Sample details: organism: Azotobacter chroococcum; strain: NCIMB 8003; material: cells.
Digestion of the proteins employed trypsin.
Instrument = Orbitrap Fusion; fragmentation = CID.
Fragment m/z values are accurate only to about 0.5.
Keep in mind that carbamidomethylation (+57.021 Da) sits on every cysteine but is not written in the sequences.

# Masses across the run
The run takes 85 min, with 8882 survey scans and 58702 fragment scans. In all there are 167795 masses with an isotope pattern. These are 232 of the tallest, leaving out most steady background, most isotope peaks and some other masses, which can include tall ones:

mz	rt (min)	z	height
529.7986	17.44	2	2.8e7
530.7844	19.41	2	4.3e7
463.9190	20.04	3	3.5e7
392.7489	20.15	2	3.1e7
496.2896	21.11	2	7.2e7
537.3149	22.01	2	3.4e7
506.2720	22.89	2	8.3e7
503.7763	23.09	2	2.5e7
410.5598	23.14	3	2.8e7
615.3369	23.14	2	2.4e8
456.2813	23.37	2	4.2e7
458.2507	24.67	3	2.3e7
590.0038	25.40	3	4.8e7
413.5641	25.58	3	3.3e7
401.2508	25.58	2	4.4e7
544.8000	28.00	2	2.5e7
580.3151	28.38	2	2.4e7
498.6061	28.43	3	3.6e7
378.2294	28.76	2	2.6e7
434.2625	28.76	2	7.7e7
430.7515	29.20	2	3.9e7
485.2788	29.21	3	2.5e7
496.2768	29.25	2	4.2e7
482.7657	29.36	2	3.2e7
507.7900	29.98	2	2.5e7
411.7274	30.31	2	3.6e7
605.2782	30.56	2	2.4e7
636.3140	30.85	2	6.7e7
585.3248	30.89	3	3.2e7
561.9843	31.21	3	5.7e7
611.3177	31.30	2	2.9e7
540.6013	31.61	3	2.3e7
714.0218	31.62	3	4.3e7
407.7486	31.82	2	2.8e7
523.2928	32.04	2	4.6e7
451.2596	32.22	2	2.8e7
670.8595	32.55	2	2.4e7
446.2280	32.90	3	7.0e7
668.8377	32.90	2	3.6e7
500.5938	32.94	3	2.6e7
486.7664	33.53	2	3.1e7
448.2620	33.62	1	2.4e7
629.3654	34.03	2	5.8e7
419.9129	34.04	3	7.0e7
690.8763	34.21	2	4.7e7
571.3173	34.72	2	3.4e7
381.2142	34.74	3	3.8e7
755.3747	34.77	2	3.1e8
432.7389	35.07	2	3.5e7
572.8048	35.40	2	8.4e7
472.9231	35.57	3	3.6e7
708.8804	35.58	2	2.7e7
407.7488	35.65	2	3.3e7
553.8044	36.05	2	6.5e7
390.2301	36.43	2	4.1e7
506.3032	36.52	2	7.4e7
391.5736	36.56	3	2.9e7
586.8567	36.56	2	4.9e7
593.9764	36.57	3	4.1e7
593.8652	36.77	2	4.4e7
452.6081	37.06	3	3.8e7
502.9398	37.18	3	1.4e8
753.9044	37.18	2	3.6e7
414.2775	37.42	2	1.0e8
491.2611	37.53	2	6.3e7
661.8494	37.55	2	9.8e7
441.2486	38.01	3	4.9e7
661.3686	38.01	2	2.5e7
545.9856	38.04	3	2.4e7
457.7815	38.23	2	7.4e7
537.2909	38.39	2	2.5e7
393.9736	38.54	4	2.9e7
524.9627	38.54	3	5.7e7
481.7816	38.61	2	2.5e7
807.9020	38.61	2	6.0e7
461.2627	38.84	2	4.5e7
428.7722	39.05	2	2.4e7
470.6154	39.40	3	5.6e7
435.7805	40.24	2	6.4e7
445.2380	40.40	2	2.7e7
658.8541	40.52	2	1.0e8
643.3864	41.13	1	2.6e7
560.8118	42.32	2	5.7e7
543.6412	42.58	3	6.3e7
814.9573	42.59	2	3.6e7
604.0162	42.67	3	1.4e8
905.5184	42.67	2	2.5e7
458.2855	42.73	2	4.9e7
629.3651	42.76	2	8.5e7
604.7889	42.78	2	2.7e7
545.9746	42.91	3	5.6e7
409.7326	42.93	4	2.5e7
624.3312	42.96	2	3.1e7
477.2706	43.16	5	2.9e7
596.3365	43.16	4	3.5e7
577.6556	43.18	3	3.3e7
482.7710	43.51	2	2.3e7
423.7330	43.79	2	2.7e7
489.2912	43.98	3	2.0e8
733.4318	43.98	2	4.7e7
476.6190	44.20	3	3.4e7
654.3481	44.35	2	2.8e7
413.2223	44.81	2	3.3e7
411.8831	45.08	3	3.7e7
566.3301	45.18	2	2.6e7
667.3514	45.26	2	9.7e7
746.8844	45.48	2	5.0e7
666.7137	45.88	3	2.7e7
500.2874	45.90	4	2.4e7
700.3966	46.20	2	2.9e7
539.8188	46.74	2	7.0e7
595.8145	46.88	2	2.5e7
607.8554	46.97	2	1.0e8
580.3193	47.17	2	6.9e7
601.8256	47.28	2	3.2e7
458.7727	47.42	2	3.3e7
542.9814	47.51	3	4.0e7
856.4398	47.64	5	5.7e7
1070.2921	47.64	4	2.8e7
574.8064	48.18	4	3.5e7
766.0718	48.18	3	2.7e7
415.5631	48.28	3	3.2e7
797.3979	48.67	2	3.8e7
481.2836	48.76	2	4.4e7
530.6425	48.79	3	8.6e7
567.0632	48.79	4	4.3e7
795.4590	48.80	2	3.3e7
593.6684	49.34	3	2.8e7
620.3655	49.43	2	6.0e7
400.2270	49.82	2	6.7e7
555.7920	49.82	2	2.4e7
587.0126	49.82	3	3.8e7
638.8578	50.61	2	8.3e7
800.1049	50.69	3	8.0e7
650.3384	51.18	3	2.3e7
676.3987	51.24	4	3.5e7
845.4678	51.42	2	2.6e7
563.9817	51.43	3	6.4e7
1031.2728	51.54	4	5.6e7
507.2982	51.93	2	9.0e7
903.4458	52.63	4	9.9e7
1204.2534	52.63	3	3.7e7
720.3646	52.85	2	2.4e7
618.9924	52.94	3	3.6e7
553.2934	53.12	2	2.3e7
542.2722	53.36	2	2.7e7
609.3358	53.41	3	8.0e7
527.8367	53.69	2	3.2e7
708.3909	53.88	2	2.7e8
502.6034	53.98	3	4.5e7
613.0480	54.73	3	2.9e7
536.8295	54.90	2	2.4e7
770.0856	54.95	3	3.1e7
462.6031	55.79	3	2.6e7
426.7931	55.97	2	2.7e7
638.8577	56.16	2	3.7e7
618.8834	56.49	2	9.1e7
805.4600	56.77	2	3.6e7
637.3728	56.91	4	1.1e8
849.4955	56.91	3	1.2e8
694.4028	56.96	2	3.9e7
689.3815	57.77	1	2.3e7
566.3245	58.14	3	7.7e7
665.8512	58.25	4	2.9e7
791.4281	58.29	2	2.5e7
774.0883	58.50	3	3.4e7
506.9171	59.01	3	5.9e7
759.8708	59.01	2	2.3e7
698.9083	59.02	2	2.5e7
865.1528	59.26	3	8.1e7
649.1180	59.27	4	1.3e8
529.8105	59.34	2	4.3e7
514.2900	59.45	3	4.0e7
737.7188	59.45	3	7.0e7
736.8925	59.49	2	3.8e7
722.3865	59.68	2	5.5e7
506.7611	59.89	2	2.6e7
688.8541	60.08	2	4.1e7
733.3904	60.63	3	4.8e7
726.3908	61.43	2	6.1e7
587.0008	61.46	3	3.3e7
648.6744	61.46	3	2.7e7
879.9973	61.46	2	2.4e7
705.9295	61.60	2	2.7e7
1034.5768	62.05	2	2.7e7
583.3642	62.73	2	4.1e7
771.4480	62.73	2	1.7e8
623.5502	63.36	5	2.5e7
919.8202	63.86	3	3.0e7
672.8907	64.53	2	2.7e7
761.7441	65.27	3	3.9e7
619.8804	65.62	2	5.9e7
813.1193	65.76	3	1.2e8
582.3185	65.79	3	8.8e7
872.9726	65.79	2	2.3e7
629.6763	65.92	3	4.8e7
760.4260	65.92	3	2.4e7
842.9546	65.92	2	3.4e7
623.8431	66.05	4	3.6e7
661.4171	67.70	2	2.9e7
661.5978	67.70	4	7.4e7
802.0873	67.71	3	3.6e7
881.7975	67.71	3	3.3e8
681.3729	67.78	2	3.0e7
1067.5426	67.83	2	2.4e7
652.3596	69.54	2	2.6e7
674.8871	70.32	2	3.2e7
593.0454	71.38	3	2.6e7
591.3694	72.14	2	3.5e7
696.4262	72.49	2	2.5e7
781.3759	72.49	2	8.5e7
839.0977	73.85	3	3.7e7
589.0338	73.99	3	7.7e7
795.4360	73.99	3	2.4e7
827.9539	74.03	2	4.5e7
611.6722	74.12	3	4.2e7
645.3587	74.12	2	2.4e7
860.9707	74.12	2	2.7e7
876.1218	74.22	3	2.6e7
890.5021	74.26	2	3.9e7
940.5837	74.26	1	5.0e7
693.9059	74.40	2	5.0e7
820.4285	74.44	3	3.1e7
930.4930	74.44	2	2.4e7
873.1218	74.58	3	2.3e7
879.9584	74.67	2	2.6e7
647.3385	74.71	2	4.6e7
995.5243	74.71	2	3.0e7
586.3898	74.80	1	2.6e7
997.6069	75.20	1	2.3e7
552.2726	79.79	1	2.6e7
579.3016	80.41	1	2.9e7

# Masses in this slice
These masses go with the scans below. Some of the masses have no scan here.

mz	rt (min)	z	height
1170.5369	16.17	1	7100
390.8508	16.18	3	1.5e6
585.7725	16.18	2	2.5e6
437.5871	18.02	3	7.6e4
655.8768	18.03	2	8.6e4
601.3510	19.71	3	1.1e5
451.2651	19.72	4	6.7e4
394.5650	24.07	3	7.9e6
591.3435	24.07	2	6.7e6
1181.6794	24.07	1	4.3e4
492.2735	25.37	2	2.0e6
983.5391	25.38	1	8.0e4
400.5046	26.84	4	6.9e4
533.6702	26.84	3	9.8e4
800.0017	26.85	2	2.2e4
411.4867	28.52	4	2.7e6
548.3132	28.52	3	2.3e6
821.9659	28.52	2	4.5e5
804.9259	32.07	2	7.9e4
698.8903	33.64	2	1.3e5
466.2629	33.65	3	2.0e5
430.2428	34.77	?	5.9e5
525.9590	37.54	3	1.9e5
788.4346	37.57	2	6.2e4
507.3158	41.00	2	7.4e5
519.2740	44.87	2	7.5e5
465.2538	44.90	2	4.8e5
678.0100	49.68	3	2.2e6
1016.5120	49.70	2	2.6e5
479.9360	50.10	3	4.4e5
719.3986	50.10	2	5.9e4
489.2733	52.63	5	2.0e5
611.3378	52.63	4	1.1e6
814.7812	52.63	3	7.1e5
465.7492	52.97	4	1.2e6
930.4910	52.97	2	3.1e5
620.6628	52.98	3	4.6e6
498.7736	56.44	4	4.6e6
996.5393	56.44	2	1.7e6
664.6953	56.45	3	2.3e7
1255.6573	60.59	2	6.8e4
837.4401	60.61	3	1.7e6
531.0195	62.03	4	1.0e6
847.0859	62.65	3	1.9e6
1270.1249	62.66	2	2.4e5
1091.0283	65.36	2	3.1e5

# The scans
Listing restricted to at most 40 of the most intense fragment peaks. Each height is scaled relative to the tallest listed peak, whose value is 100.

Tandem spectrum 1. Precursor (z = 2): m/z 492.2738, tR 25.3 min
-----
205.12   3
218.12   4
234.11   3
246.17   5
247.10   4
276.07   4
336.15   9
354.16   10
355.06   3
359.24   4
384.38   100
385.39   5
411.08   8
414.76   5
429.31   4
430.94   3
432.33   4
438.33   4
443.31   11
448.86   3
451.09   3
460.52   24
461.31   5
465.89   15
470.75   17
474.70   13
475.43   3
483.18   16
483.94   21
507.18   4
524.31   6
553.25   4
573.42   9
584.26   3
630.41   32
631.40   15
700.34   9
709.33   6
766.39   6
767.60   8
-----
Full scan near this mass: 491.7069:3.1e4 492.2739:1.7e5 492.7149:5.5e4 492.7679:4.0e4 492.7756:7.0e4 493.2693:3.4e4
What each peak is: y(3) +AIR (359.24), y(4) +T (460.52), y(5) +L (573.42), y(6) +G (630.41), y(7) +H (767.60), y(7) 2+ (384.38), y(8) 2+ +E (448.86), b(3) +SEH (354.16), b(4) +G (411.08), b(5) +L (524.31), y(4)-NH3 (443.31), b(3)-H2O (336.15), precursor-H2O 2+ (483.18), b(3) M+1 (355.06), y(6) M+1 (631.40)
Top candidate: SEHGLTAIR, 98%

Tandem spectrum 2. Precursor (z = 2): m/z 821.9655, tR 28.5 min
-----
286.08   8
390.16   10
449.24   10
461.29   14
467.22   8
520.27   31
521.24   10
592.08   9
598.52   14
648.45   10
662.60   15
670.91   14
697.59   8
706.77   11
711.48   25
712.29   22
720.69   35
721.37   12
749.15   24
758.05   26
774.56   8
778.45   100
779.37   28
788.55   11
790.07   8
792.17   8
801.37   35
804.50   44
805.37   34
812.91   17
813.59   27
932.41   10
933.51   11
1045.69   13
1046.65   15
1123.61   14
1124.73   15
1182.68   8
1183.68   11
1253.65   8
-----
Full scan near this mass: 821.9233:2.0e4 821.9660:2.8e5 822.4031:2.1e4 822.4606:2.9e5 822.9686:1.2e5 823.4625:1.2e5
What each peak is: y(4) (390.16), y(5) +A (461.29), y(6) +H (598.52), y(7) +I (711.48), y(11) (1123.61), b(4) (520.27), b(5) +K (648.45), b(8) +NGI (932.41), b(8) 2+ (467.22), b(9) +I (1045.69), b(10) +H (1182.68), b(10) 2+ (592.08), b(11) +A (1253.65), b(13) 2+ +SV (720.69), b(7)-H2O (801.37), precursor-H2O 2+ (812.91), b(4) M+1 (521.24)
Top candidate: FRTDKNGIIHASVGK, 99%

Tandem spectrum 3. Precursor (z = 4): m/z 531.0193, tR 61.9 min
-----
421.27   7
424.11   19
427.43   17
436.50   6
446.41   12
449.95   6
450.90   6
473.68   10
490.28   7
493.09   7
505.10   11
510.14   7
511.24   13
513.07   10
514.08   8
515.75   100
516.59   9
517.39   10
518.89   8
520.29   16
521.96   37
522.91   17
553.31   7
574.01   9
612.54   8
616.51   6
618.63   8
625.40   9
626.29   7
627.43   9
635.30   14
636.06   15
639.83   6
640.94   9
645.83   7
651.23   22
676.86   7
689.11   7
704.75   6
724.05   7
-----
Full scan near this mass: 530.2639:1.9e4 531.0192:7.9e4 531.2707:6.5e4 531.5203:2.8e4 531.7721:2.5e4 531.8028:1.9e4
What each peak is: nothing assigned
Top candidate: unknown

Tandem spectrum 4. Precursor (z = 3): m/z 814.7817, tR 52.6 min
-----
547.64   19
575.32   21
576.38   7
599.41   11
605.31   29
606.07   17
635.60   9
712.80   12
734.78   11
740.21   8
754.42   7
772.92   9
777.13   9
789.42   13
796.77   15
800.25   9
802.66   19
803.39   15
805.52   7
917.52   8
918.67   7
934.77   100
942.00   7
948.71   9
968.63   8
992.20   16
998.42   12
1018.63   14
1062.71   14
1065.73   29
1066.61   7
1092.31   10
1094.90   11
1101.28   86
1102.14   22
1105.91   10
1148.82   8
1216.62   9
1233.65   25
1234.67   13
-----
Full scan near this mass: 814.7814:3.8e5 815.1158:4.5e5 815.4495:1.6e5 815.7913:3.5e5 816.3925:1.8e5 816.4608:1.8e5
What each peak is: y(5) (547.64), y(7) +EI (789.42), y(8) +Q (917.52), y(9) +T (1018.63), y(10) +S (1105.91), y(11) +Q (1233.65), y(16) 2+ (934.77), y(17) 2+ +D (992.20), y(18) 2+ +F (1065.73), y(19) 2+ +A (1101.28), y(19) 3+ (734.78), b(5) (575.32), b(9) (1094.90), b(16) 2+ (948.71), b(17) 2+ +V (998.42), b(18) 2+ +E (1062.71), b(20) 2+ +TA (1148.82), b(13)-H2O 2+ (754.42), b(5) M+1 (576.38), y(11) M+1 (1234.67)
Top candidate: LKAFDHRLIDQSTQEIVETAK, 99%

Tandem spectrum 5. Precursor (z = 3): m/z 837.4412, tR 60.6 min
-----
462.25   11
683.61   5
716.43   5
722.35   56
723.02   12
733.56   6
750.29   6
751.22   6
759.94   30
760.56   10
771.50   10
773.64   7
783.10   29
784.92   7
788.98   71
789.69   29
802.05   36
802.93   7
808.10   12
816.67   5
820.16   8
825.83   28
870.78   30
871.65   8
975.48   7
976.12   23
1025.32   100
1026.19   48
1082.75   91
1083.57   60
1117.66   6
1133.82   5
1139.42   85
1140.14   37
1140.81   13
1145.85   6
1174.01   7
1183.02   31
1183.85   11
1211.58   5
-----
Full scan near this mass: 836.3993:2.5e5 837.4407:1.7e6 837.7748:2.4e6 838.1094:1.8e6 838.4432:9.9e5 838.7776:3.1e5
What each peak is: y(5) (462.25), b(14) 2+ (820.16), b(17) 2+ +TPL (975.48), b(18) 2+ +V (1025.32), b(19) 2+ +D (1082.75), b(19) 3+ (722.35), b(20) 2+ +L (1139.42), b(20) 3+ (759.94), b(21) 2+ +S (1183.02), b(21) 3+ (788.98), b(22) 3+ +G (808.10), y(8) or b(7) (771.50), y(16) 2+ or b(15) 2+ (870.78)
Top candidate: IDEIQDGRPTEVRETPLVDLSGA, 90%

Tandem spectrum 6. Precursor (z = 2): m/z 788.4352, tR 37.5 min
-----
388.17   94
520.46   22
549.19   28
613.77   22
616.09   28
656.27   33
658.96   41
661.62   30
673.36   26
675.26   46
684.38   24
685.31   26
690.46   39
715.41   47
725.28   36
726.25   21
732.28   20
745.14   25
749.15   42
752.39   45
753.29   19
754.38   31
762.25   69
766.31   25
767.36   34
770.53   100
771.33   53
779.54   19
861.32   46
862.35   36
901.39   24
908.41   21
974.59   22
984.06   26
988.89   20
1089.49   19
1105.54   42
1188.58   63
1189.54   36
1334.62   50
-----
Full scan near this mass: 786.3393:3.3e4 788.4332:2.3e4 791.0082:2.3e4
What each peak is: y(4) (388.17), y(7) +STV (675.26), y(9) +AD (861.32), y(10) +L (974.59), y(11) +M (1105.54), y(13) +TQ (1334.62), y(14) 2+ +K (732.28), b(6) (715.41), b(8) +AD (901.39), b(10) +ST (1089.49), b(11) +V (1188.58), precursor-H2O 2+ (779.54), b(11) M+1 (1189.54)
Top candidate: IKTQMLADSTVPGSK, 99%

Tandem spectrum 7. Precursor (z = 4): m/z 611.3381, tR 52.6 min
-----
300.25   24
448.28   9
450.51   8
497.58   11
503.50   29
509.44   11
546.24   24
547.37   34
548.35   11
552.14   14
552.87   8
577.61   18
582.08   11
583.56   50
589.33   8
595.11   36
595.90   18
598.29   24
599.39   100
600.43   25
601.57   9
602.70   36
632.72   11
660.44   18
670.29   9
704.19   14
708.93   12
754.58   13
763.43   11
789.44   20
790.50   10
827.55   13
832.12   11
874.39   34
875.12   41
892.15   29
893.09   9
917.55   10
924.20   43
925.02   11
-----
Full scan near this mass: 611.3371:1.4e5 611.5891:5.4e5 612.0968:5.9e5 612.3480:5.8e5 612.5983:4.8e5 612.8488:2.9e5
Same neutral mass as scan 4, at another charge and at about the same time. Shared peaks include scan 4's y(5), y(7) and y(8).
What each peak is: y(4) (448.28), y(5) +V (547.37), y(6) +I (660.44), y(7) +E (789.44), y(8) +Q (917.55), b(13) 2+ (763.43), b(14) 2+ +Q (827.55), b(15) 2+ +E (892.15), b(15) 3+ (595.11), b(18) 3+ +IVE (708.93), b(13)-H2O 2+ (754.58), y(5) M+1 (548.35), y(7) M+1 (790.50)
Top candidate: LKAFDHRLIDQSTQEIVETAK, 90%

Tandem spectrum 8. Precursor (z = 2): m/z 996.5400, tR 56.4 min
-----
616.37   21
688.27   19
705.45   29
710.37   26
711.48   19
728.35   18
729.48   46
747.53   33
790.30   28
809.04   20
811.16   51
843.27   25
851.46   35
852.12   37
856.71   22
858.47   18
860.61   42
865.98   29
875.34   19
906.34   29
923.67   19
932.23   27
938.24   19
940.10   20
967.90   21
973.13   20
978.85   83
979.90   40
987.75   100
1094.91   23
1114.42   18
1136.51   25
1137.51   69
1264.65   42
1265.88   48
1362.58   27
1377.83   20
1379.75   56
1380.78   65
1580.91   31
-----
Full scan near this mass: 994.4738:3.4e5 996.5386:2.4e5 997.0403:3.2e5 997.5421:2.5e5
What each peak is: y(8) (860.61), y(10) +FE (1136.51), y(11) +K (1264.65), y(12) +D (1379.75), y(14) 2+ +LK (811.16), y(15) 2+ +E (875.34), y(16) 2+ +I (932.23), b(6) (728.35), b(7) +K (856.71), b(11) (1377.83), b(6)-H2O (710.37), precursor-H2O 2+ (987.75)
Top candidate: EIELKDKFENMGAQLVK, 99%

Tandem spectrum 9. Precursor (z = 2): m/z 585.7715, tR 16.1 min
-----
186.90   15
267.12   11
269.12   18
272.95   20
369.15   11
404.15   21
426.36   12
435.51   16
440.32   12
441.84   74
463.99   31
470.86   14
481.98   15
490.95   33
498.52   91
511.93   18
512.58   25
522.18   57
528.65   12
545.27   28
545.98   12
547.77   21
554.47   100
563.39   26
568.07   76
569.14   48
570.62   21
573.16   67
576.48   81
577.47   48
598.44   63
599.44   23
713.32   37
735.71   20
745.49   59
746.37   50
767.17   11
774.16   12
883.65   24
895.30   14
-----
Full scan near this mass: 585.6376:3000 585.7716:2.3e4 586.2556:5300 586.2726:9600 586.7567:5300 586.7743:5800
What each peak is: y(3) +QTR (404.15), y(5) +GH (598.44), y(6) +F (745.49), y(7) 2+ +H (441.84), y(8) 2+ +C (522.18), b(4) (426.36), b(5) +F (573.16), b(7) +GH (767.17), b(8) +Q (895.30), a(5) (545.27), precursor-H2O 2+ (576.48), y(5) M+1 (599.44)
Top candidate: AGCHFGHQTR, 99%

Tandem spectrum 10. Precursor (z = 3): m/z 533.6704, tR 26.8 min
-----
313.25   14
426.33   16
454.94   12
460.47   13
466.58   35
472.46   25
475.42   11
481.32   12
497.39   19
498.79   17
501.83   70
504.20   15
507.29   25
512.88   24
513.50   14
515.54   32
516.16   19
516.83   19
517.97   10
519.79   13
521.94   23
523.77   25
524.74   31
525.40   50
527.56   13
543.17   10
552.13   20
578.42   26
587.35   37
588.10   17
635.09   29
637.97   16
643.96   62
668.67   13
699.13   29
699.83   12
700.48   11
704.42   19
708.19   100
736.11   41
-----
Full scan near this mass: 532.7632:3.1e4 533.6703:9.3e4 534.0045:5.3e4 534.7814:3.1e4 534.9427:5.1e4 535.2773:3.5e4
What each peak is: y(7) (704.42), y(11) 2+ (552.13), y(12) 2+ +A (587.35), y(13) 2+ +I (643.96), y(14) 2+ +Q (708.19), b(3) +ALQ (313.25), b(4) +I (426.33), b(5) +A (497.39), b(11) 2+ (525.40)
Top candidate: ALQIAAAKKPGFKAGK, 90%

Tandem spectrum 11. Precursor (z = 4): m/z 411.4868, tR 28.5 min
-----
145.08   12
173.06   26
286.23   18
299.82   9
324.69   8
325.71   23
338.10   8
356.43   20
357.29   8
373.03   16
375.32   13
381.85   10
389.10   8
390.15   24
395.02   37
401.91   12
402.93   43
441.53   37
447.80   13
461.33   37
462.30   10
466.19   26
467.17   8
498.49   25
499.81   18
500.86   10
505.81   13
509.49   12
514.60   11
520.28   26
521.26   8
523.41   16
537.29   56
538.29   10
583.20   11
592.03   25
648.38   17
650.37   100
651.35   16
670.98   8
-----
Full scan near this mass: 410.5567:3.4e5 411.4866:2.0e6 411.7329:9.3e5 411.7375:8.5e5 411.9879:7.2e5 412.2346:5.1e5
The same neutral mass as scan 2, at another charge and at about the same time. Shared peaks include that scan's b(4), b(5), b(10) 2+, y(4) and y(5).
What each peak is: y(4) (390.15), y(5) +A (461.33), y(6) 2+ +H (299.82), y(7) 2+ +I (356.43), y(9) 2+ +GI (441.53), y(10) 2+ +N (498.49), b(4) (520.28), b(5) +K (648.38), b(5) 2+ (324.69), b(6) 2+ +N (381.85), b(9) 2+ +GII (523.41), b(10) 2+ +H (592.03), b(10) 3+ (395.02), b(2)-H2O or y(3)-NH3 (286.23), y(5) M+1 (462.30), b(4) M+1 (521.26)
Top candidate: FRTDKNGIIHASVGK, 99%

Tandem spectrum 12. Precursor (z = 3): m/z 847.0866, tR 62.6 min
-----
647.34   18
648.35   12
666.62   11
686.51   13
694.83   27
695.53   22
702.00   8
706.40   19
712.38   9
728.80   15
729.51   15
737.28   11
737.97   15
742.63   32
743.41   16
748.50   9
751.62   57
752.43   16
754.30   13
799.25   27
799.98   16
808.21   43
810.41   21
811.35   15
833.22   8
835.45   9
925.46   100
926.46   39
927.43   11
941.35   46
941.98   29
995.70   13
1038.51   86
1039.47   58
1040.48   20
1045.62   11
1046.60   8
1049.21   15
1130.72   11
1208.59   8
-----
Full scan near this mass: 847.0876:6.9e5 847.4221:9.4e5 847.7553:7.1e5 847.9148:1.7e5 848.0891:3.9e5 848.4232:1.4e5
What each peak is: y(5) (647.34), y(6) +Y (810.41), y(7) +D (925.46), y(8) +I (1038.51), y(10) +GL (1208.59), y(15) 2+ (833.22), b(6) (712.38), b(9) +YGI (1045.62), b(12) 2+ +DGN (666.62), b(13) 2+ +G (694.83), b(14) 2+ +L (751.62), b(15) 2+ +I (808.21), b(14)-H2O 2+ (742.63), b(18)-H2O 2+ (995.70), y(7) M+1 (926.46), y(8) M+1 (1039.47), b(9) M+1 (1046.60)
Top candidate: LYHAVQYGIDGNGLIDYDEVER, 90%

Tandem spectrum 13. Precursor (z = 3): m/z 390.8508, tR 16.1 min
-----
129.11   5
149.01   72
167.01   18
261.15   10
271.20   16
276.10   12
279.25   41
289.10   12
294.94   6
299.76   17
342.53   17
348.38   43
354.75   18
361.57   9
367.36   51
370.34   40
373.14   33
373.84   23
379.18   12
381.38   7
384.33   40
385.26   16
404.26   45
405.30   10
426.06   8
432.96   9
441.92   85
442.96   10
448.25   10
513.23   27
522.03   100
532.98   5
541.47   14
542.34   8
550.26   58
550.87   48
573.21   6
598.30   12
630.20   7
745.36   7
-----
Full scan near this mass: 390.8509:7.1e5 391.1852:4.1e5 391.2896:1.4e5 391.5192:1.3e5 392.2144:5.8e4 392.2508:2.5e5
The same neutral mass as scan 9, at another charge and at about the same time. Shared peaks include that scan's b(4), b(5), y(3), y(5), y(6), y(7) 2+ and y(8) 2+.
What each peak is: y(2) +TR (276.10), y(3) +Q (404.26), y(5) +GH (598.30), y(5) 2+ (299.76), y(6) +F (745.36), y(6) 2+ (373.14), y(7) 2+ +H (441.92), y(7) 3+ (294.94), y(8) 2+ +C (522.03), y(8) 3+ (348.38), y(9) 2+ +G (550.26), y(9) 3+ (367.36), b(2) +AG (129.11), b(3) +C (289.10), b(4) +H (426.06), b(5) +F (573.21), b(6) +G (630.20), b(7) 2+ +H (384.33), b(8) 2+ +Q (448.25), y(7)-H2O 2+ (432.96), a(3) (261.15), y(4) 2+ or b(3)-H2O (271.20), y(9)-H2O 2+ or y(4) (541.47), y(3) M+1 (405.30)
Top candidate: AGCHFGHQTR, 99%

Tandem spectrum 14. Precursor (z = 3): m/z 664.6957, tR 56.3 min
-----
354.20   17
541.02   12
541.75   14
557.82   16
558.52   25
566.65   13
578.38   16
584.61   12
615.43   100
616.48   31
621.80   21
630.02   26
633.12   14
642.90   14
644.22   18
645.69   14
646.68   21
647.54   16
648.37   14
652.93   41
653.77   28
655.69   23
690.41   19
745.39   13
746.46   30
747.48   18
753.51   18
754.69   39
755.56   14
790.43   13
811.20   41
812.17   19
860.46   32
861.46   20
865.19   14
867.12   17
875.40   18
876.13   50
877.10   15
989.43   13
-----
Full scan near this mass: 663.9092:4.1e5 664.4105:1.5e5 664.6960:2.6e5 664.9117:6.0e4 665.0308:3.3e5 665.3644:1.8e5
The same neutral mass as scan 8, at another charge and at about the same time. The peaks in common include that scan's y(8), y(14) 2+ and y(15) 2+.
What each peak is: y(5) (558.52), y(6) +G (615.43), y(7) +M (746.46), y(8) +N (860.46), y(9) +E (989.43), y(11) 2+ +KF (633.12), y(12) 2+ +D (690.41), y(13) 2+ +K (754.69), y(14) 2+ +L (811.20), y(15) 2+ +E (875.40), b(13) 2+ (753.51), b(3)-H2O (354.20), b(15)-H2O 2+ (865.19), y(6) M+1 (616.48), y(7) M+1 (747.48), y(8) M+1 (861.46)
Top candidate: EIELKDKFENMGAQLVK, 99%

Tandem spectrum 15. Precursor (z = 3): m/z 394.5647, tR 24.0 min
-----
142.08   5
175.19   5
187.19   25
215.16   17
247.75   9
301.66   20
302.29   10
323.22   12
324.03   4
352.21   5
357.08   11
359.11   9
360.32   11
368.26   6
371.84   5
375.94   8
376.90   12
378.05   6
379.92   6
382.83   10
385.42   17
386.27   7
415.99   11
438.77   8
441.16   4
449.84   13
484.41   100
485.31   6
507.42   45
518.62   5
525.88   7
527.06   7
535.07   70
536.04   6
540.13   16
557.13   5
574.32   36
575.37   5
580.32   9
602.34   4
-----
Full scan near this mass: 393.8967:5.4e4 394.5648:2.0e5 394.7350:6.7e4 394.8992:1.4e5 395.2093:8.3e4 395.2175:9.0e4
What each peak is: y(5) (602.34), y(5) 2+ (301.66), y(6) 2+ +D (359.11), y(7) 2+ +L (415.99), y(8) 2+ +H (484.41), y(9) 2+ +T (535.07), y(9) 3+ (357.08), b(2) +IT (215.16), b(3) +H (352.21), b(5) +LD (580.32), a(2) (187.19)
Top candidate: ITHLDGERIK, 99%

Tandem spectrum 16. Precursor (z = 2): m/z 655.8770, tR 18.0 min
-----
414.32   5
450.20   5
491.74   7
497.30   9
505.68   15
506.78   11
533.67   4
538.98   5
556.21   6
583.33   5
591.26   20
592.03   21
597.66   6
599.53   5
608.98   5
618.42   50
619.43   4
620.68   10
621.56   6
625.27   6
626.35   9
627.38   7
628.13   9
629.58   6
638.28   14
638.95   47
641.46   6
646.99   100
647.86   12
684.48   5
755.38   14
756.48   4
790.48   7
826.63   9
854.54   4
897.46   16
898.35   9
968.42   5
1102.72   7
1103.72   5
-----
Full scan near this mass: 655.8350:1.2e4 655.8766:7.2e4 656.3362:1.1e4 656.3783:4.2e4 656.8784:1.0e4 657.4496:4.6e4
What each peak is: y(9) (826.63), y(10) +A (897.46), y(13) 2+ +AGR (591.26), b(4) (414.32), b(10) (854.54), b(11) 2+ +R (505.68), b(13) 2+ +PK (618.42), b(9) or y(8) (755.38), precursor-H2O 2+ (646.99), y(10) M+1 (898.35)
Top candidate: EAGRAAAGAVRPKG, 99%

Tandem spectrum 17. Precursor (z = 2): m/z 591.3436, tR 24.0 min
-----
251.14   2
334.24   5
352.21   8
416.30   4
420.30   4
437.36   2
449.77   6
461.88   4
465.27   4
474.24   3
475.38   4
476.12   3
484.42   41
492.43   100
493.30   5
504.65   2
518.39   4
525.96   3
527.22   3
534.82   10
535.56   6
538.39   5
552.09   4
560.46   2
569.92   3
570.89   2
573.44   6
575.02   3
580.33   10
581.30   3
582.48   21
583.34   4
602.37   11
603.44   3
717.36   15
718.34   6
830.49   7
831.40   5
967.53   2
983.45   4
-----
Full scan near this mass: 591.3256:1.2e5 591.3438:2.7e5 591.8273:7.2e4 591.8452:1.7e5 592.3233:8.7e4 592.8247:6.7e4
Same neutral mass as scan 15, at another charge and at about the same time. Shared peaks include that scan's b(3), b(5), y(5), y(8) 2+ and y(9) 2+.
What each peak is: y(3) +RIK (416.30), y(5) +GE (602.37), y(6) +D (717.36), y(7) +L (830.49), y(8) +H (967.53), y(8) 2+ (484.42), y(9) 2+ +T (534.82), b(3) +ITH (352.21), b(4) +L (465.27), b(5) +D (580.33), b(3)-H2O (334.24), a(4) (437.36), precursor-H2O 2+ (582.48), b(5) M+1 (581.30), y(5) M+1 (603.44), y(6) M+1 (718.34)
Top candidate: ITHLDGERIK, 99%

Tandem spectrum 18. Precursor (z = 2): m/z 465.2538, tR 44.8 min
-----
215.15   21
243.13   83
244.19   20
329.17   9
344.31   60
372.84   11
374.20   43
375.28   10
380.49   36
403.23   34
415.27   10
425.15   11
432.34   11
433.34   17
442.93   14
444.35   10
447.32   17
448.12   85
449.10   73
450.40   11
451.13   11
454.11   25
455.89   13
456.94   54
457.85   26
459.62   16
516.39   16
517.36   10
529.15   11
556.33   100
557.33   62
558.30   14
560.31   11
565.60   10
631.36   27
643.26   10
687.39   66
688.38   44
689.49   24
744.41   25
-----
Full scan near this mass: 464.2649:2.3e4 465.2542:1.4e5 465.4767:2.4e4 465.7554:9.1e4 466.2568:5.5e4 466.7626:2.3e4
What each peak is: y(5) (556.33), y(6) +M (687.39), y(6) 2+ (344.31), b(2) +LE (243.13), b(3) +M (374.20), a(2) (215.15), b(3) M+1 (375.28)
Top candidate: LEMPGNLR, 55%

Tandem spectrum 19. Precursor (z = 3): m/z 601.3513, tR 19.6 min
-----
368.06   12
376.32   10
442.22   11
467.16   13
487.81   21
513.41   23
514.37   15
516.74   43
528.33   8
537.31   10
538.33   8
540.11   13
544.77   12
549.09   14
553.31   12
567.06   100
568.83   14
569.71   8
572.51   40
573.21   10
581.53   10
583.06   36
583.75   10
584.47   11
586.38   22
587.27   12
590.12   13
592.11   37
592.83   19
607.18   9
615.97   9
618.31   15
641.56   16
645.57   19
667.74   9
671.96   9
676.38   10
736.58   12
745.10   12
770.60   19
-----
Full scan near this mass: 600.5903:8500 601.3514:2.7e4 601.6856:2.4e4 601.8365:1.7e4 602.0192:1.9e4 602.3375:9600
What each peak is: y(4) (442.22), y(5) +A (513.41), y(6) +K (641.56), y(7) +E (770.60), y(13) 2+ (745.10), b(9) 2+ (516.74), b(10) 2+ +E (581.53), b(11) 2+ +K (645.57), b(10)-H2O 2+ (572.51)
Top candidate: NAQHRPSIKEKAPVAR, 90%

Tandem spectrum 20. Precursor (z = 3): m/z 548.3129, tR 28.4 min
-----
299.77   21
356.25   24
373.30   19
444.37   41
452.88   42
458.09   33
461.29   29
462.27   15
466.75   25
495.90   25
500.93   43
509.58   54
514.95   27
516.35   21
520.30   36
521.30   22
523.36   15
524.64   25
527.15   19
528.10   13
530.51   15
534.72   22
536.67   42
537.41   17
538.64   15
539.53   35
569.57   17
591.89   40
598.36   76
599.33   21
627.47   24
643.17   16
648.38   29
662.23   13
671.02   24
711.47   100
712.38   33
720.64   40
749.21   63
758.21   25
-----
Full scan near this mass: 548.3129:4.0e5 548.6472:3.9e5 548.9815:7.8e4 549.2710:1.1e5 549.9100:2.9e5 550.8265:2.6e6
The same neutral mass as scan 2, at another charge and at about the same time. Shared peaks include that scan's b(4), b(5), b(8) 2+, b(10) 2+, b(13) 2+, y(5), y(6) and y(7).
What each peak is: y(5) (461.29), y(6) +H (598.36), y(6) 2+ (299.77), y(7) +I (711.47), y(7) 2+ (356.25), b(4) (520.30), b(5) +K (648.38), b(8) 2+ +NGI (466.75), b(9) 2+ +I (523.36), b(10) 2+ +H (591.89), b(11) 2+ +A (627.47), b(12) 2+ +S (671.02), b(13) 2+ +V (720.64), b(14) 2+ +G (749.21), y(6) M+1 (599.33), y(7) M+1 (712.38)
Top candidate: FRTDKNGIIHASVGK, 99%

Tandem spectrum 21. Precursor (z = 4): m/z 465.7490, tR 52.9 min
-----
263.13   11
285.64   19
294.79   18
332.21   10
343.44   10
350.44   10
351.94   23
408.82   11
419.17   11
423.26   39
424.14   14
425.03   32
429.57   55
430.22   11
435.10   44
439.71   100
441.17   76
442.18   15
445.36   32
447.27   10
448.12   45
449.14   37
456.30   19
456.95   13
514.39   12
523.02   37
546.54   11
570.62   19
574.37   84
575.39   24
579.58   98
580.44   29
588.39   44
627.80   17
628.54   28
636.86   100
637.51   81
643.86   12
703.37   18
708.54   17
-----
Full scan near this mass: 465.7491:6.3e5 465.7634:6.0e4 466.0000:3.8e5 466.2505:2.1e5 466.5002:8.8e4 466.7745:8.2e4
What each peak is: y(3) +NAK (332.21), y(4) +L (445.36), y(5) +E (574.37), y(9) 2+ (523.02), y(10) 2+ +L (579.58), y(11) 2+ +D (636.86), y(11) 3+ (425.03), b(4) (441.17), b(5) +F (588.39), b(5) 2+ (294.79), b(6) +D (703.37), b(11) 2+ (643.86), b(12) 2+ +E (708.54), b(4)-H2O (423.26), b(4)-H2O M+1 (424.14), b(4) M+1 (442.18), y(5) M+1 (575.39)
Top candidate: HDTSFDLKTLQELNAK, 99%

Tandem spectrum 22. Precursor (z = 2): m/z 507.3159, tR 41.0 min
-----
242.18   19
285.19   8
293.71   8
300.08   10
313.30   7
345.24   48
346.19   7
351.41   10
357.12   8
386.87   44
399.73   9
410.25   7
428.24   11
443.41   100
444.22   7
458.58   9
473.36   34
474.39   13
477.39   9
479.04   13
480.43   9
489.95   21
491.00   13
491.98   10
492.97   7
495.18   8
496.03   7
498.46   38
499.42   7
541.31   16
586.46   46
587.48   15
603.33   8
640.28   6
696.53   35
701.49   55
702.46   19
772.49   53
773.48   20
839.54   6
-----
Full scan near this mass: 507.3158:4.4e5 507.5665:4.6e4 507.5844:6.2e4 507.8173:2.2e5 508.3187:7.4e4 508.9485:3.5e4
What each peak is: y(3) +GLR (345.24), y(4) +K (473.36), y(5) +L (586.46), y(5) 2+ (293.71), y(6) +D (701.49), y(6) 2+ (351.41), y(7) +A (772.49), y(7) 2+ (386.87), y(8) 2+ +L (443.41), y(9) 2+ +A (479.04), b(3) +GAL (242.18), b(4) +A (313.30), b(5) +D (428.24), b(6) +L (541.31), b(9) +KGL (839.54), b(5)-H2O (410.25), a(4) (285.19), precursor-H2O 2+ (498.46), y(4) M+1 (474.39), y(5) M+1 (587.48), y(6) M+1 (702.46), y(7) M+1 (773.48)
Top candidate: GALADLKGLR, 99%

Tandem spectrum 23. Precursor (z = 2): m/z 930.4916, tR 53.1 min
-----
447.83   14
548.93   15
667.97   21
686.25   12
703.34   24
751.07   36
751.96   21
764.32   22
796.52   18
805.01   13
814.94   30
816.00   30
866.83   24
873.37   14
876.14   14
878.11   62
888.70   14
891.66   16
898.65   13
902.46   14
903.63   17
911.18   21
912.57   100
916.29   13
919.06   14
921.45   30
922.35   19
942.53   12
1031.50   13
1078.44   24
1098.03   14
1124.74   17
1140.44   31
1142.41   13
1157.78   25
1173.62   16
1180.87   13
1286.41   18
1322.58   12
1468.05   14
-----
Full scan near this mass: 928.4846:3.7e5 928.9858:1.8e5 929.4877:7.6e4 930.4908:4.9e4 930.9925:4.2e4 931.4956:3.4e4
What each peak is: y(8) (916.29), y(10) +LK (1157.78), b(6) (703.34), b(7) +L (816.00), b(11) (1286.41), b(10)-H2O (1140.44), precursor-H2O 2+ (921.45)
Top candidate: HDTSFDLKTLQELNAK, 90%

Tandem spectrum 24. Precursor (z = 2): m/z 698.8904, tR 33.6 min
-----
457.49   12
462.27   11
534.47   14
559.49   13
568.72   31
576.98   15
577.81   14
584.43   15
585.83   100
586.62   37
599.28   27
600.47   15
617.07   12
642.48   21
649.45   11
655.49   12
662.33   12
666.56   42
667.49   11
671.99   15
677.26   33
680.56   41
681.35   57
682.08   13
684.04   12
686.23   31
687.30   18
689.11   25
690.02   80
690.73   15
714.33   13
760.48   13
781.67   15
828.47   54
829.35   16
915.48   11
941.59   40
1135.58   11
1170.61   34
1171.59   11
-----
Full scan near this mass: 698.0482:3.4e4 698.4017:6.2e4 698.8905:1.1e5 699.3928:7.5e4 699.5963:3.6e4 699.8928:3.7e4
What each peak is: y(4) (462.27), y(5) +H (599.28), y(6) +D (714.33), y(7) +N (828.47), y(8) +L (941.59), y(10) +TQ (1170.61), y(10) 2+ (585.83), y(11) 2+ +I (642.48), b(10) (1135.58), precursor-H2O 2+ (690.02), precursor-NH3 2+ (690.73), y(7) M+1 (829.35), y(10) M+1 (1171.59)
Top candidate: IITQLNDHTVSR, 99%

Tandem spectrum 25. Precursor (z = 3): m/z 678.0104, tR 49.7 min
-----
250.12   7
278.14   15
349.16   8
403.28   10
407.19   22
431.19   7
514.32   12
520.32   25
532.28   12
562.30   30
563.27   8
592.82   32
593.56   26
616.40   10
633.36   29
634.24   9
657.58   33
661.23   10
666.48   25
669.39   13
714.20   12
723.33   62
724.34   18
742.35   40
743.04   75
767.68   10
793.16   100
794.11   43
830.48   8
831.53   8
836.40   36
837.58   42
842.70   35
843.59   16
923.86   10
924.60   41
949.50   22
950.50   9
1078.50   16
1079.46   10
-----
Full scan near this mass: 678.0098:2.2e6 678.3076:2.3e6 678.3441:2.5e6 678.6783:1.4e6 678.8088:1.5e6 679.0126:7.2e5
What each peak is: y(10) 2+ (592.82), y(11) 2+ +E (657.58), y(12) 2+ +L (714.20), y(13) 2+ +G (742.35), y(14) 2+ +T (793.16), y(15) 3+ +V (562.30), y(16) 2+ +Y (923.86), y(16) 3+ (616.40), b(3) +QGY (349.16), b(13) 2+ (669.39), b(4)-NH3 (431.19), b(5)-NH3 (532.28), b(8)-H2O (830.48)
Top candidate: QGYVTGLEPGTSFSYNRR, 90%

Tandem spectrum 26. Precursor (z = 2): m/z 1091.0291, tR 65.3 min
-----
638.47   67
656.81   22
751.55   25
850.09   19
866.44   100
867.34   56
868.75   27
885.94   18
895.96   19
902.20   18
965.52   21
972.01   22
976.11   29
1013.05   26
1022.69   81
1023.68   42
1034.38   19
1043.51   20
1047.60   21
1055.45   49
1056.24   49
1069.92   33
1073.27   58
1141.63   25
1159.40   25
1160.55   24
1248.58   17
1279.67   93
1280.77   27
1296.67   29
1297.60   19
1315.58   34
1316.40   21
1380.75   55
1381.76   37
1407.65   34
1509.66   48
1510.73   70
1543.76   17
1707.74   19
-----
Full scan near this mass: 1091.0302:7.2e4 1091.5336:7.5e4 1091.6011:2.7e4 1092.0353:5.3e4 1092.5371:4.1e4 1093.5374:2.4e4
What each peak is: y(5) (638.47), y(6) +I (751.55), y(7) +D (866.44), y(8) +V (965.52), y(9) +G (1022.69), y(12) +GEA (1279.67), y(13) +T (1380.75), y(14) +E (1509.66), b(8) (902.20), b(11) +GEA (1159.40), b(13) +GV (1315.58), b(15) +DI (1543.76), b(11)-H2O (1141.63), y(7) M+1 (867.34), y(9) M+1 (1023.68), y(12) M+1 (1280.77), b(13) M+1 (1316.40), y(13) M+1 (1381.76)
Top candidate: VNDDEVETGEAGVDIYNLTK, 90%

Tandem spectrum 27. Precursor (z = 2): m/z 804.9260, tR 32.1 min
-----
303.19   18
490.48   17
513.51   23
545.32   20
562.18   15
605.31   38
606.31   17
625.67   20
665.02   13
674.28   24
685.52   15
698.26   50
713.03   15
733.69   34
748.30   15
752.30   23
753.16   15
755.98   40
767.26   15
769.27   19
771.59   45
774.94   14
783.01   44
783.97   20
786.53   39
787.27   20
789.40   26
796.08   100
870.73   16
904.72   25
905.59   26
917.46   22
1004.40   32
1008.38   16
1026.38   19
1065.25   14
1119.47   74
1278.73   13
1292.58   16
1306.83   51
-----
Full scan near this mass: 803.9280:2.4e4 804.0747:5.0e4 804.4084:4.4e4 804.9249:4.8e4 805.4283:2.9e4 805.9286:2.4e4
What each peak is: y(2) +QR (303.19), y(4) +IE (545.32), y(5) +E (674.28), y(7) +DK (917.46), y(8) +S (1004.40), y(9) +D (1119.47), y(11) 2+ +FK (698.26), y(12) 2+ +T (748.30), b(4) (490.48), b(5) +D (605.31), b(11) (1306.83), b(7)-H2O (789.40), precursor-H2O 2+ (796.08), b(5) M+1 (606.31)
Top candidate: LTFKDSDKEIEQR, 99%

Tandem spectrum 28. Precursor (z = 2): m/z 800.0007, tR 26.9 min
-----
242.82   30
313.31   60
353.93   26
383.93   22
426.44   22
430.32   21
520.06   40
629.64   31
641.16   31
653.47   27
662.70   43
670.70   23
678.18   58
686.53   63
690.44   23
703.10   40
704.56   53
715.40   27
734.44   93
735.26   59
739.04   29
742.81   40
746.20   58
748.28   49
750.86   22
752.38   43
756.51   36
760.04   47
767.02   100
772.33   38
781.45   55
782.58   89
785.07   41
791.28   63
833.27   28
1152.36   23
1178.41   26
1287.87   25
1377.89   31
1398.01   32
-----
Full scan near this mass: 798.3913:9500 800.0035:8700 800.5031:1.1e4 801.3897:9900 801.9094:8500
The same neutral mass as scan 10, at another charge and at about the same time. Recurring here: scan 10's b(3), b(4) and y(7).
What each peak is: y(7) (704.56), b(3) +ALQ (313.31), b(4) +I (426.44), y(7)-H2O (686.53), b(14)-H2O (1377.89), precursor-H2O 2+ (791.28)
Top candidate: ALQIAAAKKPGFKAGK, 85%

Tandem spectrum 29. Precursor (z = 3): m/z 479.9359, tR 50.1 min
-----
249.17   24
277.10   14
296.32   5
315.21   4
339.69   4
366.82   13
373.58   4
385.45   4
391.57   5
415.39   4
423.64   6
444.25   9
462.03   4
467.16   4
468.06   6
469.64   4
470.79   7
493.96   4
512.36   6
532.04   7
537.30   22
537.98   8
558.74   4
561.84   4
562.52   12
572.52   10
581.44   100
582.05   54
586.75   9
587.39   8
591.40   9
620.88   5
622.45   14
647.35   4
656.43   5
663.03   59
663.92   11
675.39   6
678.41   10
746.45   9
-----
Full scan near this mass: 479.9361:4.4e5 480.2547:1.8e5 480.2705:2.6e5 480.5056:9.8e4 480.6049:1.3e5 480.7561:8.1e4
What each peak is: y(3) +APK (315.21), y(4) +E (444.25), y(5) +F (591.40), y(6) +S (678.41), y(6) 2+ (339.69), y(10) 2+ (581.44), y(11) 2+ +Y (663.03), b(2) +IY (277.10), b(5) +VRD (647.35), b(9) 2+ (562.52), y(10)-H2O 2+ (572.52), a(2) (249.17)
Top candidate: IYVRDLSFEAPK, 99%

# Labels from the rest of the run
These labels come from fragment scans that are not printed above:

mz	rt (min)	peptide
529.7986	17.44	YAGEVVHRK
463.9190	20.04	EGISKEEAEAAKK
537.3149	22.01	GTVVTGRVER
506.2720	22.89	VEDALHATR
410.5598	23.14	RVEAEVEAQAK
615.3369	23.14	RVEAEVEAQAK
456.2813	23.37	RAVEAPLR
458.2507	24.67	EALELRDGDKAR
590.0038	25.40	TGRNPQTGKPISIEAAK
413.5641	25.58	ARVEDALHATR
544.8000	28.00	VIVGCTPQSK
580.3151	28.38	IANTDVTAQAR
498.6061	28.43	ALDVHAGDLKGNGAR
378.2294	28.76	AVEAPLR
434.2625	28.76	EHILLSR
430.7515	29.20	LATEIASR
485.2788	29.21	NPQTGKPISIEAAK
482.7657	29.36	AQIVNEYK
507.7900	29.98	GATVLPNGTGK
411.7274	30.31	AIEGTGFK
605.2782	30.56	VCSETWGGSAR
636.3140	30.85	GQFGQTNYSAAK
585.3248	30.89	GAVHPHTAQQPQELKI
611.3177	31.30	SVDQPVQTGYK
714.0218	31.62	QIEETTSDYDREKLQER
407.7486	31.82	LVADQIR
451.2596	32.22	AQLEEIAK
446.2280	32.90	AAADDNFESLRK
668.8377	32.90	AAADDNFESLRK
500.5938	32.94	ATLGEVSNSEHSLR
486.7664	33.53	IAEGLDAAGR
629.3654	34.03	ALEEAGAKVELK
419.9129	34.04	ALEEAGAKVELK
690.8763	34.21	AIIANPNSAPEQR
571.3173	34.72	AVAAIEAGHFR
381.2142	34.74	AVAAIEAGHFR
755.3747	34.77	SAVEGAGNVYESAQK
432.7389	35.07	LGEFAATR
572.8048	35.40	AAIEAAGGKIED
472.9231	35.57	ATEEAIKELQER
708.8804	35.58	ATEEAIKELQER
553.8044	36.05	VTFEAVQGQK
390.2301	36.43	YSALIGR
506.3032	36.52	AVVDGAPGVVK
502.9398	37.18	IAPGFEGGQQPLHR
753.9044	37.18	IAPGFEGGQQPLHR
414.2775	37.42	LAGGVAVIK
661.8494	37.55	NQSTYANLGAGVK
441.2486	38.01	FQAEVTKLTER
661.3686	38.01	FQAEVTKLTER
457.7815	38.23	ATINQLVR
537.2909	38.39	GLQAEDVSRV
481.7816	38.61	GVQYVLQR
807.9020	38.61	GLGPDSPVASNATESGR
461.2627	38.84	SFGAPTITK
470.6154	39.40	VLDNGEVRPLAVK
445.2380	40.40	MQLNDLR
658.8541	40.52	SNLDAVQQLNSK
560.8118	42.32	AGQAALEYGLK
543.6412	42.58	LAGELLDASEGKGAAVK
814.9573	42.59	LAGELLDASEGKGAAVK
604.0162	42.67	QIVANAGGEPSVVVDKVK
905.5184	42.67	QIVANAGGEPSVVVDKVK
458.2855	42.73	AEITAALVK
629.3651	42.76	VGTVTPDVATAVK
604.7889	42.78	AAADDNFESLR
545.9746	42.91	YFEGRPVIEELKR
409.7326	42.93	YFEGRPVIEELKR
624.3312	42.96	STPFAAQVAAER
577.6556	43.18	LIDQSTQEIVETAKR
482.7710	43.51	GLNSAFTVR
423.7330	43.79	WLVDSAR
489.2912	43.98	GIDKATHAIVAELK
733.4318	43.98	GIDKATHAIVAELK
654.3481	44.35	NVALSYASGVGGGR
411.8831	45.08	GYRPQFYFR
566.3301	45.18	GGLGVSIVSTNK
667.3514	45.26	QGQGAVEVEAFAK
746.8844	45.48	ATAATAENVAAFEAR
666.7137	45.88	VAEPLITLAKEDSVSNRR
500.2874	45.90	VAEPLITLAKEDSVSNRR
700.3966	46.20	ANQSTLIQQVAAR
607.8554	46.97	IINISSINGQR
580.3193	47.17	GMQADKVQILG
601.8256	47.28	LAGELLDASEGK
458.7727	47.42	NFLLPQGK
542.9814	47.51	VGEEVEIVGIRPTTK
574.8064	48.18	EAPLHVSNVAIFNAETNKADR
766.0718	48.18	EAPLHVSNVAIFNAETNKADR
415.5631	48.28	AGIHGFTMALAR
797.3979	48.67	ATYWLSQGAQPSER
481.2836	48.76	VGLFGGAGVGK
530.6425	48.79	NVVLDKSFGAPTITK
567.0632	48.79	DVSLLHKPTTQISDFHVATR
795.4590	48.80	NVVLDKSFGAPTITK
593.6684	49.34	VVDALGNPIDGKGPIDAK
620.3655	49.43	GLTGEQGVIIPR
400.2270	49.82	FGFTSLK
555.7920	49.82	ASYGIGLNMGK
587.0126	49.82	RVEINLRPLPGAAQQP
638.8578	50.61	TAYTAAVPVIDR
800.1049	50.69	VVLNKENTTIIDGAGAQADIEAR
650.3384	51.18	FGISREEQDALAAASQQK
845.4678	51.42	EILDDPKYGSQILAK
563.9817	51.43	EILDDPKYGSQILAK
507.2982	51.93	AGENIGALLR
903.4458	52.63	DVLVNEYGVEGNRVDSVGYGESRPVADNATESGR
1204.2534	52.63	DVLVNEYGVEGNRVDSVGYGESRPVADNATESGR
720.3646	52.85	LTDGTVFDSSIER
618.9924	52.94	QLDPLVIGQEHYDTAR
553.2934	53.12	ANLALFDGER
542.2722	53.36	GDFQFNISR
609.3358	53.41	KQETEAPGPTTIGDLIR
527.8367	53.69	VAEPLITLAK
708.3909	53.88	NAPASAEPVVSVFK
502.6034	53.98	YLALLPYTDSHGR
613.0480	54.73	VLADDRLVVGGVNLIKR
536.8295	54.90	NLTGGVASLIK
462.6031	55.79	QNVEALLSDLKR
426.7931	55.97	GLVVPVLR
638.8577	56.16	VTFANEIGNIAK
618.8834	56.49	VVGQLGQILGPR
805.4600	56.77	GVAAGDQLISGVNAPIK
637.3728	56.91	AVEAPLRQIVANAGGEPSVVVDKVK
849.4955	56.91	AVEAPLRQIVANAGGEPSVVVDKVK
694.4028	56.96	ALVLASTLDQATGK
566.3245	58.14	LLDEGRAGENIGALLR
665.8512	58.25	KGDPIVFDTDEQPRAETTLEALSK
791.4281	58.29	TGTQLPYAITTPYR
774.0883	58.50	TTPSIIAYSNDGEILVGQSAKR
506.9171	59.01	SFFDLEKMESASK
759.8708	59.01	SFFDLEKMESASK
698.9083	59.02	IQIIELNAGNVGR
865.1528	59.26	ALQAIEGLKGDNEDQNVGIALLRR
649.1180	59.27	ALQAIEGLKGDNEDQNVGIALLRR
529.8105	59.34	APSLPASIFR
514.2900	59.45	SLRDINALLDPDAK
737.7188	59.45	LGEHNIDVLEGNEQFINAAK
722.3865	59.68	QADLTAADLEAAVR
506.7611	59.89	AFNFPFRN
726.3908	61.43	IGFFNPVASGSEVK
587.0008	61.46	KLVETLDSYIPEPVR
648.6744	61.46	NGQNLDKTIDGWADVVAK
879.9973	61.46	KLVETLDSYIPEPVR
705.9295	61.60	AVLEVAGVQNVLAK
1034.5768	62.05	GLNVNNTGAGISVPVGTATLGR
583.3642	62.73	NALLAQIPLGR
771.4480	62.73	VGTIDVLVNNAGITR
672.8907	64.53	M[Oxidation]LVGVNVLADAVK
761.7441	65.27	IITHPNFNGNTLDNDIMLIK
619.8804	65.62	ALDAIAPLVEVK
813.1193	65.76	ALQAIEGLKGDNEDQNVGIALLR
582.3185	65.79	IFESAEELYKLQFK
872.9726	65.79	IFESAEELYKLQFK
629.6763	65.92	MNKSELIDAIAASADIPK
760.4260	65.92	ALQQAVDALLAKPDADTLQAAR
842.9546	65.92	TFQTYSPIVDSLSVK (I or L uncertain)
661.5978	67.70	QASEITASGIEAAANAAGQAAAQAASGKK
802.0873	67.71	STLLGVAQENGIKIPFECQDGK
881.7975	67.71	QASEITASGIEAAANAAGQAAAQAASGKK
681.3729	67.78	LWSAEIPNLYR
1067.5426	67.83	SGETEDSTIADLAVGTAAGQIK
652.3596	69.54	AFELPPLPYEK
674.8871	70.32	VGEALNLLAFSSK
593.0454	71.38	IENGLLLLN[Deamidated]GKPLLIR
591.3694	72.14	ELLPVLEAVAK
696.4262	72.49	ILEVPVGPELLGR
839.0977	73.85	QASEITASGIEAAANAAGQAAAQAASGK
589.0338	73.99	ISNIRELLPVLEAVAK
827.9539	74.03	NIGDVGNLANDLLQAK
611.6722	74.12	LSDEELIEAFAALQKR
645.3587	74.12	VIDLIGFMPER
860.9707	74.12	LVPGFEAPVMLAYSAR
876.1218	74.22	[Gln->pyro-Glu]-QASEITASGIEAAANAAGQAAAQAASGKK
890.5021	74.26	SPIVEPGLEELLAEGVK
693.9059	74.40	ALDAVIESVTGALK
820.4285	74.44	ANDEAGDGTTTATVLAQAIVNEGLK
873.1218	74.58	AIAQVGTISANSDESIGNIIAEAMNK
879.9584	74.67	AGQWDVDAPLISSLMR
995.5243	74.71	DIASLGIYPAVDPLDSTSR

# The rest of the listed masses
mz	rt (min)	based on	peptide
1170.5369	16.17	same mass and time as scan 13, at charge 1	AGCHFGHQTR
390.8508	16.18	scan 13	AGCHFGHQTR
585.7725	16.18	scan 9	AGCHFGHQTR
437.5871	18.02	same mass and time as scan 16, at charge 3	EAGRAAAGAVRPKG
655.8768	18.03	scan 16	EAGRAAAGAVRPKG
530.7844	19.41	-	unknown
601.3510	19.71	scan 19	NAQHRPSIKEKAPVAR
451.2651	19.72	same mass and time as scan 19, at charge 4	NAQHRPSIKEKAPVAR
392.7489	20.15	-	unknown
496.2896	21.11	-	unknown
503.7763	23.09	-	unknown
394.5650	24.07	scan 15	ITHLDGERIK
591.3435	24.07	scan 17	ITHLDGERIK
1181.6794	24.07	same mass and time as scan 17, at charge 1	ITHLDGERIK
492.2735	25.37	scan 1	SEHGLTAIR
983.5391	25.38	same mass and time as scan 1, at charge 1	SEHGLTAIR
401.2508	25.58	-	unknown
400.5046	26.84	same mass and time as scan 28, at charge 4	ALQIAAAKKPGFKAGK
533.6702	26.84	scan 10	ALQIAAAKKPGFKAGK
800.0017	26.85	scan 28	ALQIAAAKKPGFKAGK
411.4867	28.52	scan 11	FRTDKNGIIHASVGK
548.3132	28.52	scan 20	FRTDKNGIIHASVGK
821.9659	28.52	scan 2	FRTDKNGIIHASVGK
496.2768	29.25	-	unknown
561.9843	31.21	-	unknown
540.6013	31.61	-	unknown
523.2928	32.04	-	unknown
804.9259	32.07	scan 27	LTFKDSDKEIEQR
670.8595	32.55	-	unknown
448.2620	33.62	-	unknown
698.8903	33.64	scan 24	IITQLNDHTVSR
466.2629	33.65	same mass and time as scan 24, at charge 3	IITQLNDHTVSR
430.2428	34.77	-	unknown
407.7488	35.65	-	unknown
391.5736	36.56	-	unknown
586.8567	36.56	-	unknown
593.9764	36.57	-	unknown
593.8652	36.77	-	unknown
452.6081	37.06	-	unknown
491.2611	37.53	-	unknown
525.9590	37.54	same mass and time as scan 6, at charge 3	IKTQMLADSTVPGSK
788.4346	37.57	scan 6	IKTQMLADSTVPGSK
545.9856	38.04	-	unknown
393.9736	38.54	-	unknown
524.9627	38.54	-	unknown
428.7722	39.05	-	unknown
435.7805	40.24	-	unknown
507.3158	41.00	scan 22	GALADLKGLR
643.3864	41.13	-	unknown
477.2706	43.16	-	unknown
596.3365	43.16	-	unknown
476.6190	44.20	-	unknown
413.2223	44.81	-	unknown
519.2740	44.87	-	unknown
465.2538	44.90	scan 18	LEMPGNLR (uncertain)
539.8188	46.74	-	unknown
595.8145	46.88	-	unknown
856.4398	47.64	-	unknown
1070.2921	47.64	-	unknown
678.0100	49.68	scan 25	QGYVTGLEPGTSFSYNRR
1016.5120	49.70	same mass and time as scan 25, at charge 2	QGYVTGLEPGTSFSYNRR
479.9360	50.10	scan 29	IYVRDLSFEAPK
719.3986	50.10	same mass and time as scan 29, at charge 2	IYVRDLSFEAPK
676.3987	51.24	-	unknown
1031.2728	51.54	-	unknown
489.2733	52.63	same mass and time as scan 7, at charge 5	LKAFDHRLIDQSTQEIVETAK
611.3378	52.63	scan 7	LKAFDHRLIDQSTQEIVETAK
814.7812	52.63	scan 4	LKAFDHRLIDQSTQEIVETAK
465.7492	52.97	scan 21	HDTSFDLKTLQELNAK
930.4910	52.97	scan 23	HDTSFDLKTLQELNAK
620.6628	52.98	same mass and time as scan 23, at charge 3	HDTSFDLKTLQELNAK
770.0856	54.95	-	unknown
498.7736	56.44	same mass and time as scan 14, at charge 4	EIELKDKFENMGAQLVK
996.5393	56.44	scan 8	EIELKDKFENMGAQLVK
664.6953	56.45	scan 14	EIELKDKFENMGAQLVK
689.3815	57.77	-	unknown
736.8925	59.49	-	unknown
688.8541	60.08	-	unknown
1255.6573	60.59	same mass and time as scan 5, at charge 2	IDEIQDGRPTEVRETPLVDLSGA
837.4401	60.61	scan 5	IDEIQDGRPTEVRETPLVDLSGA
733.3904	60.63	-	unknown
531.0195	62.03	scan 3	unknown
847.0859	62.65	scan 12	LYHAVQYGIDGNGLIDYDEVER
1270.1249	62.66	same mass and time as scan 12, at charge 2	LYHAVQYGIDGNGLIDYDEVER
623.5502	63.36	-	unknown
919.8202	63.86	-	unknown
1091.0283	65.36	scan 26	VNDDEVETGEAGVDIYNLTK
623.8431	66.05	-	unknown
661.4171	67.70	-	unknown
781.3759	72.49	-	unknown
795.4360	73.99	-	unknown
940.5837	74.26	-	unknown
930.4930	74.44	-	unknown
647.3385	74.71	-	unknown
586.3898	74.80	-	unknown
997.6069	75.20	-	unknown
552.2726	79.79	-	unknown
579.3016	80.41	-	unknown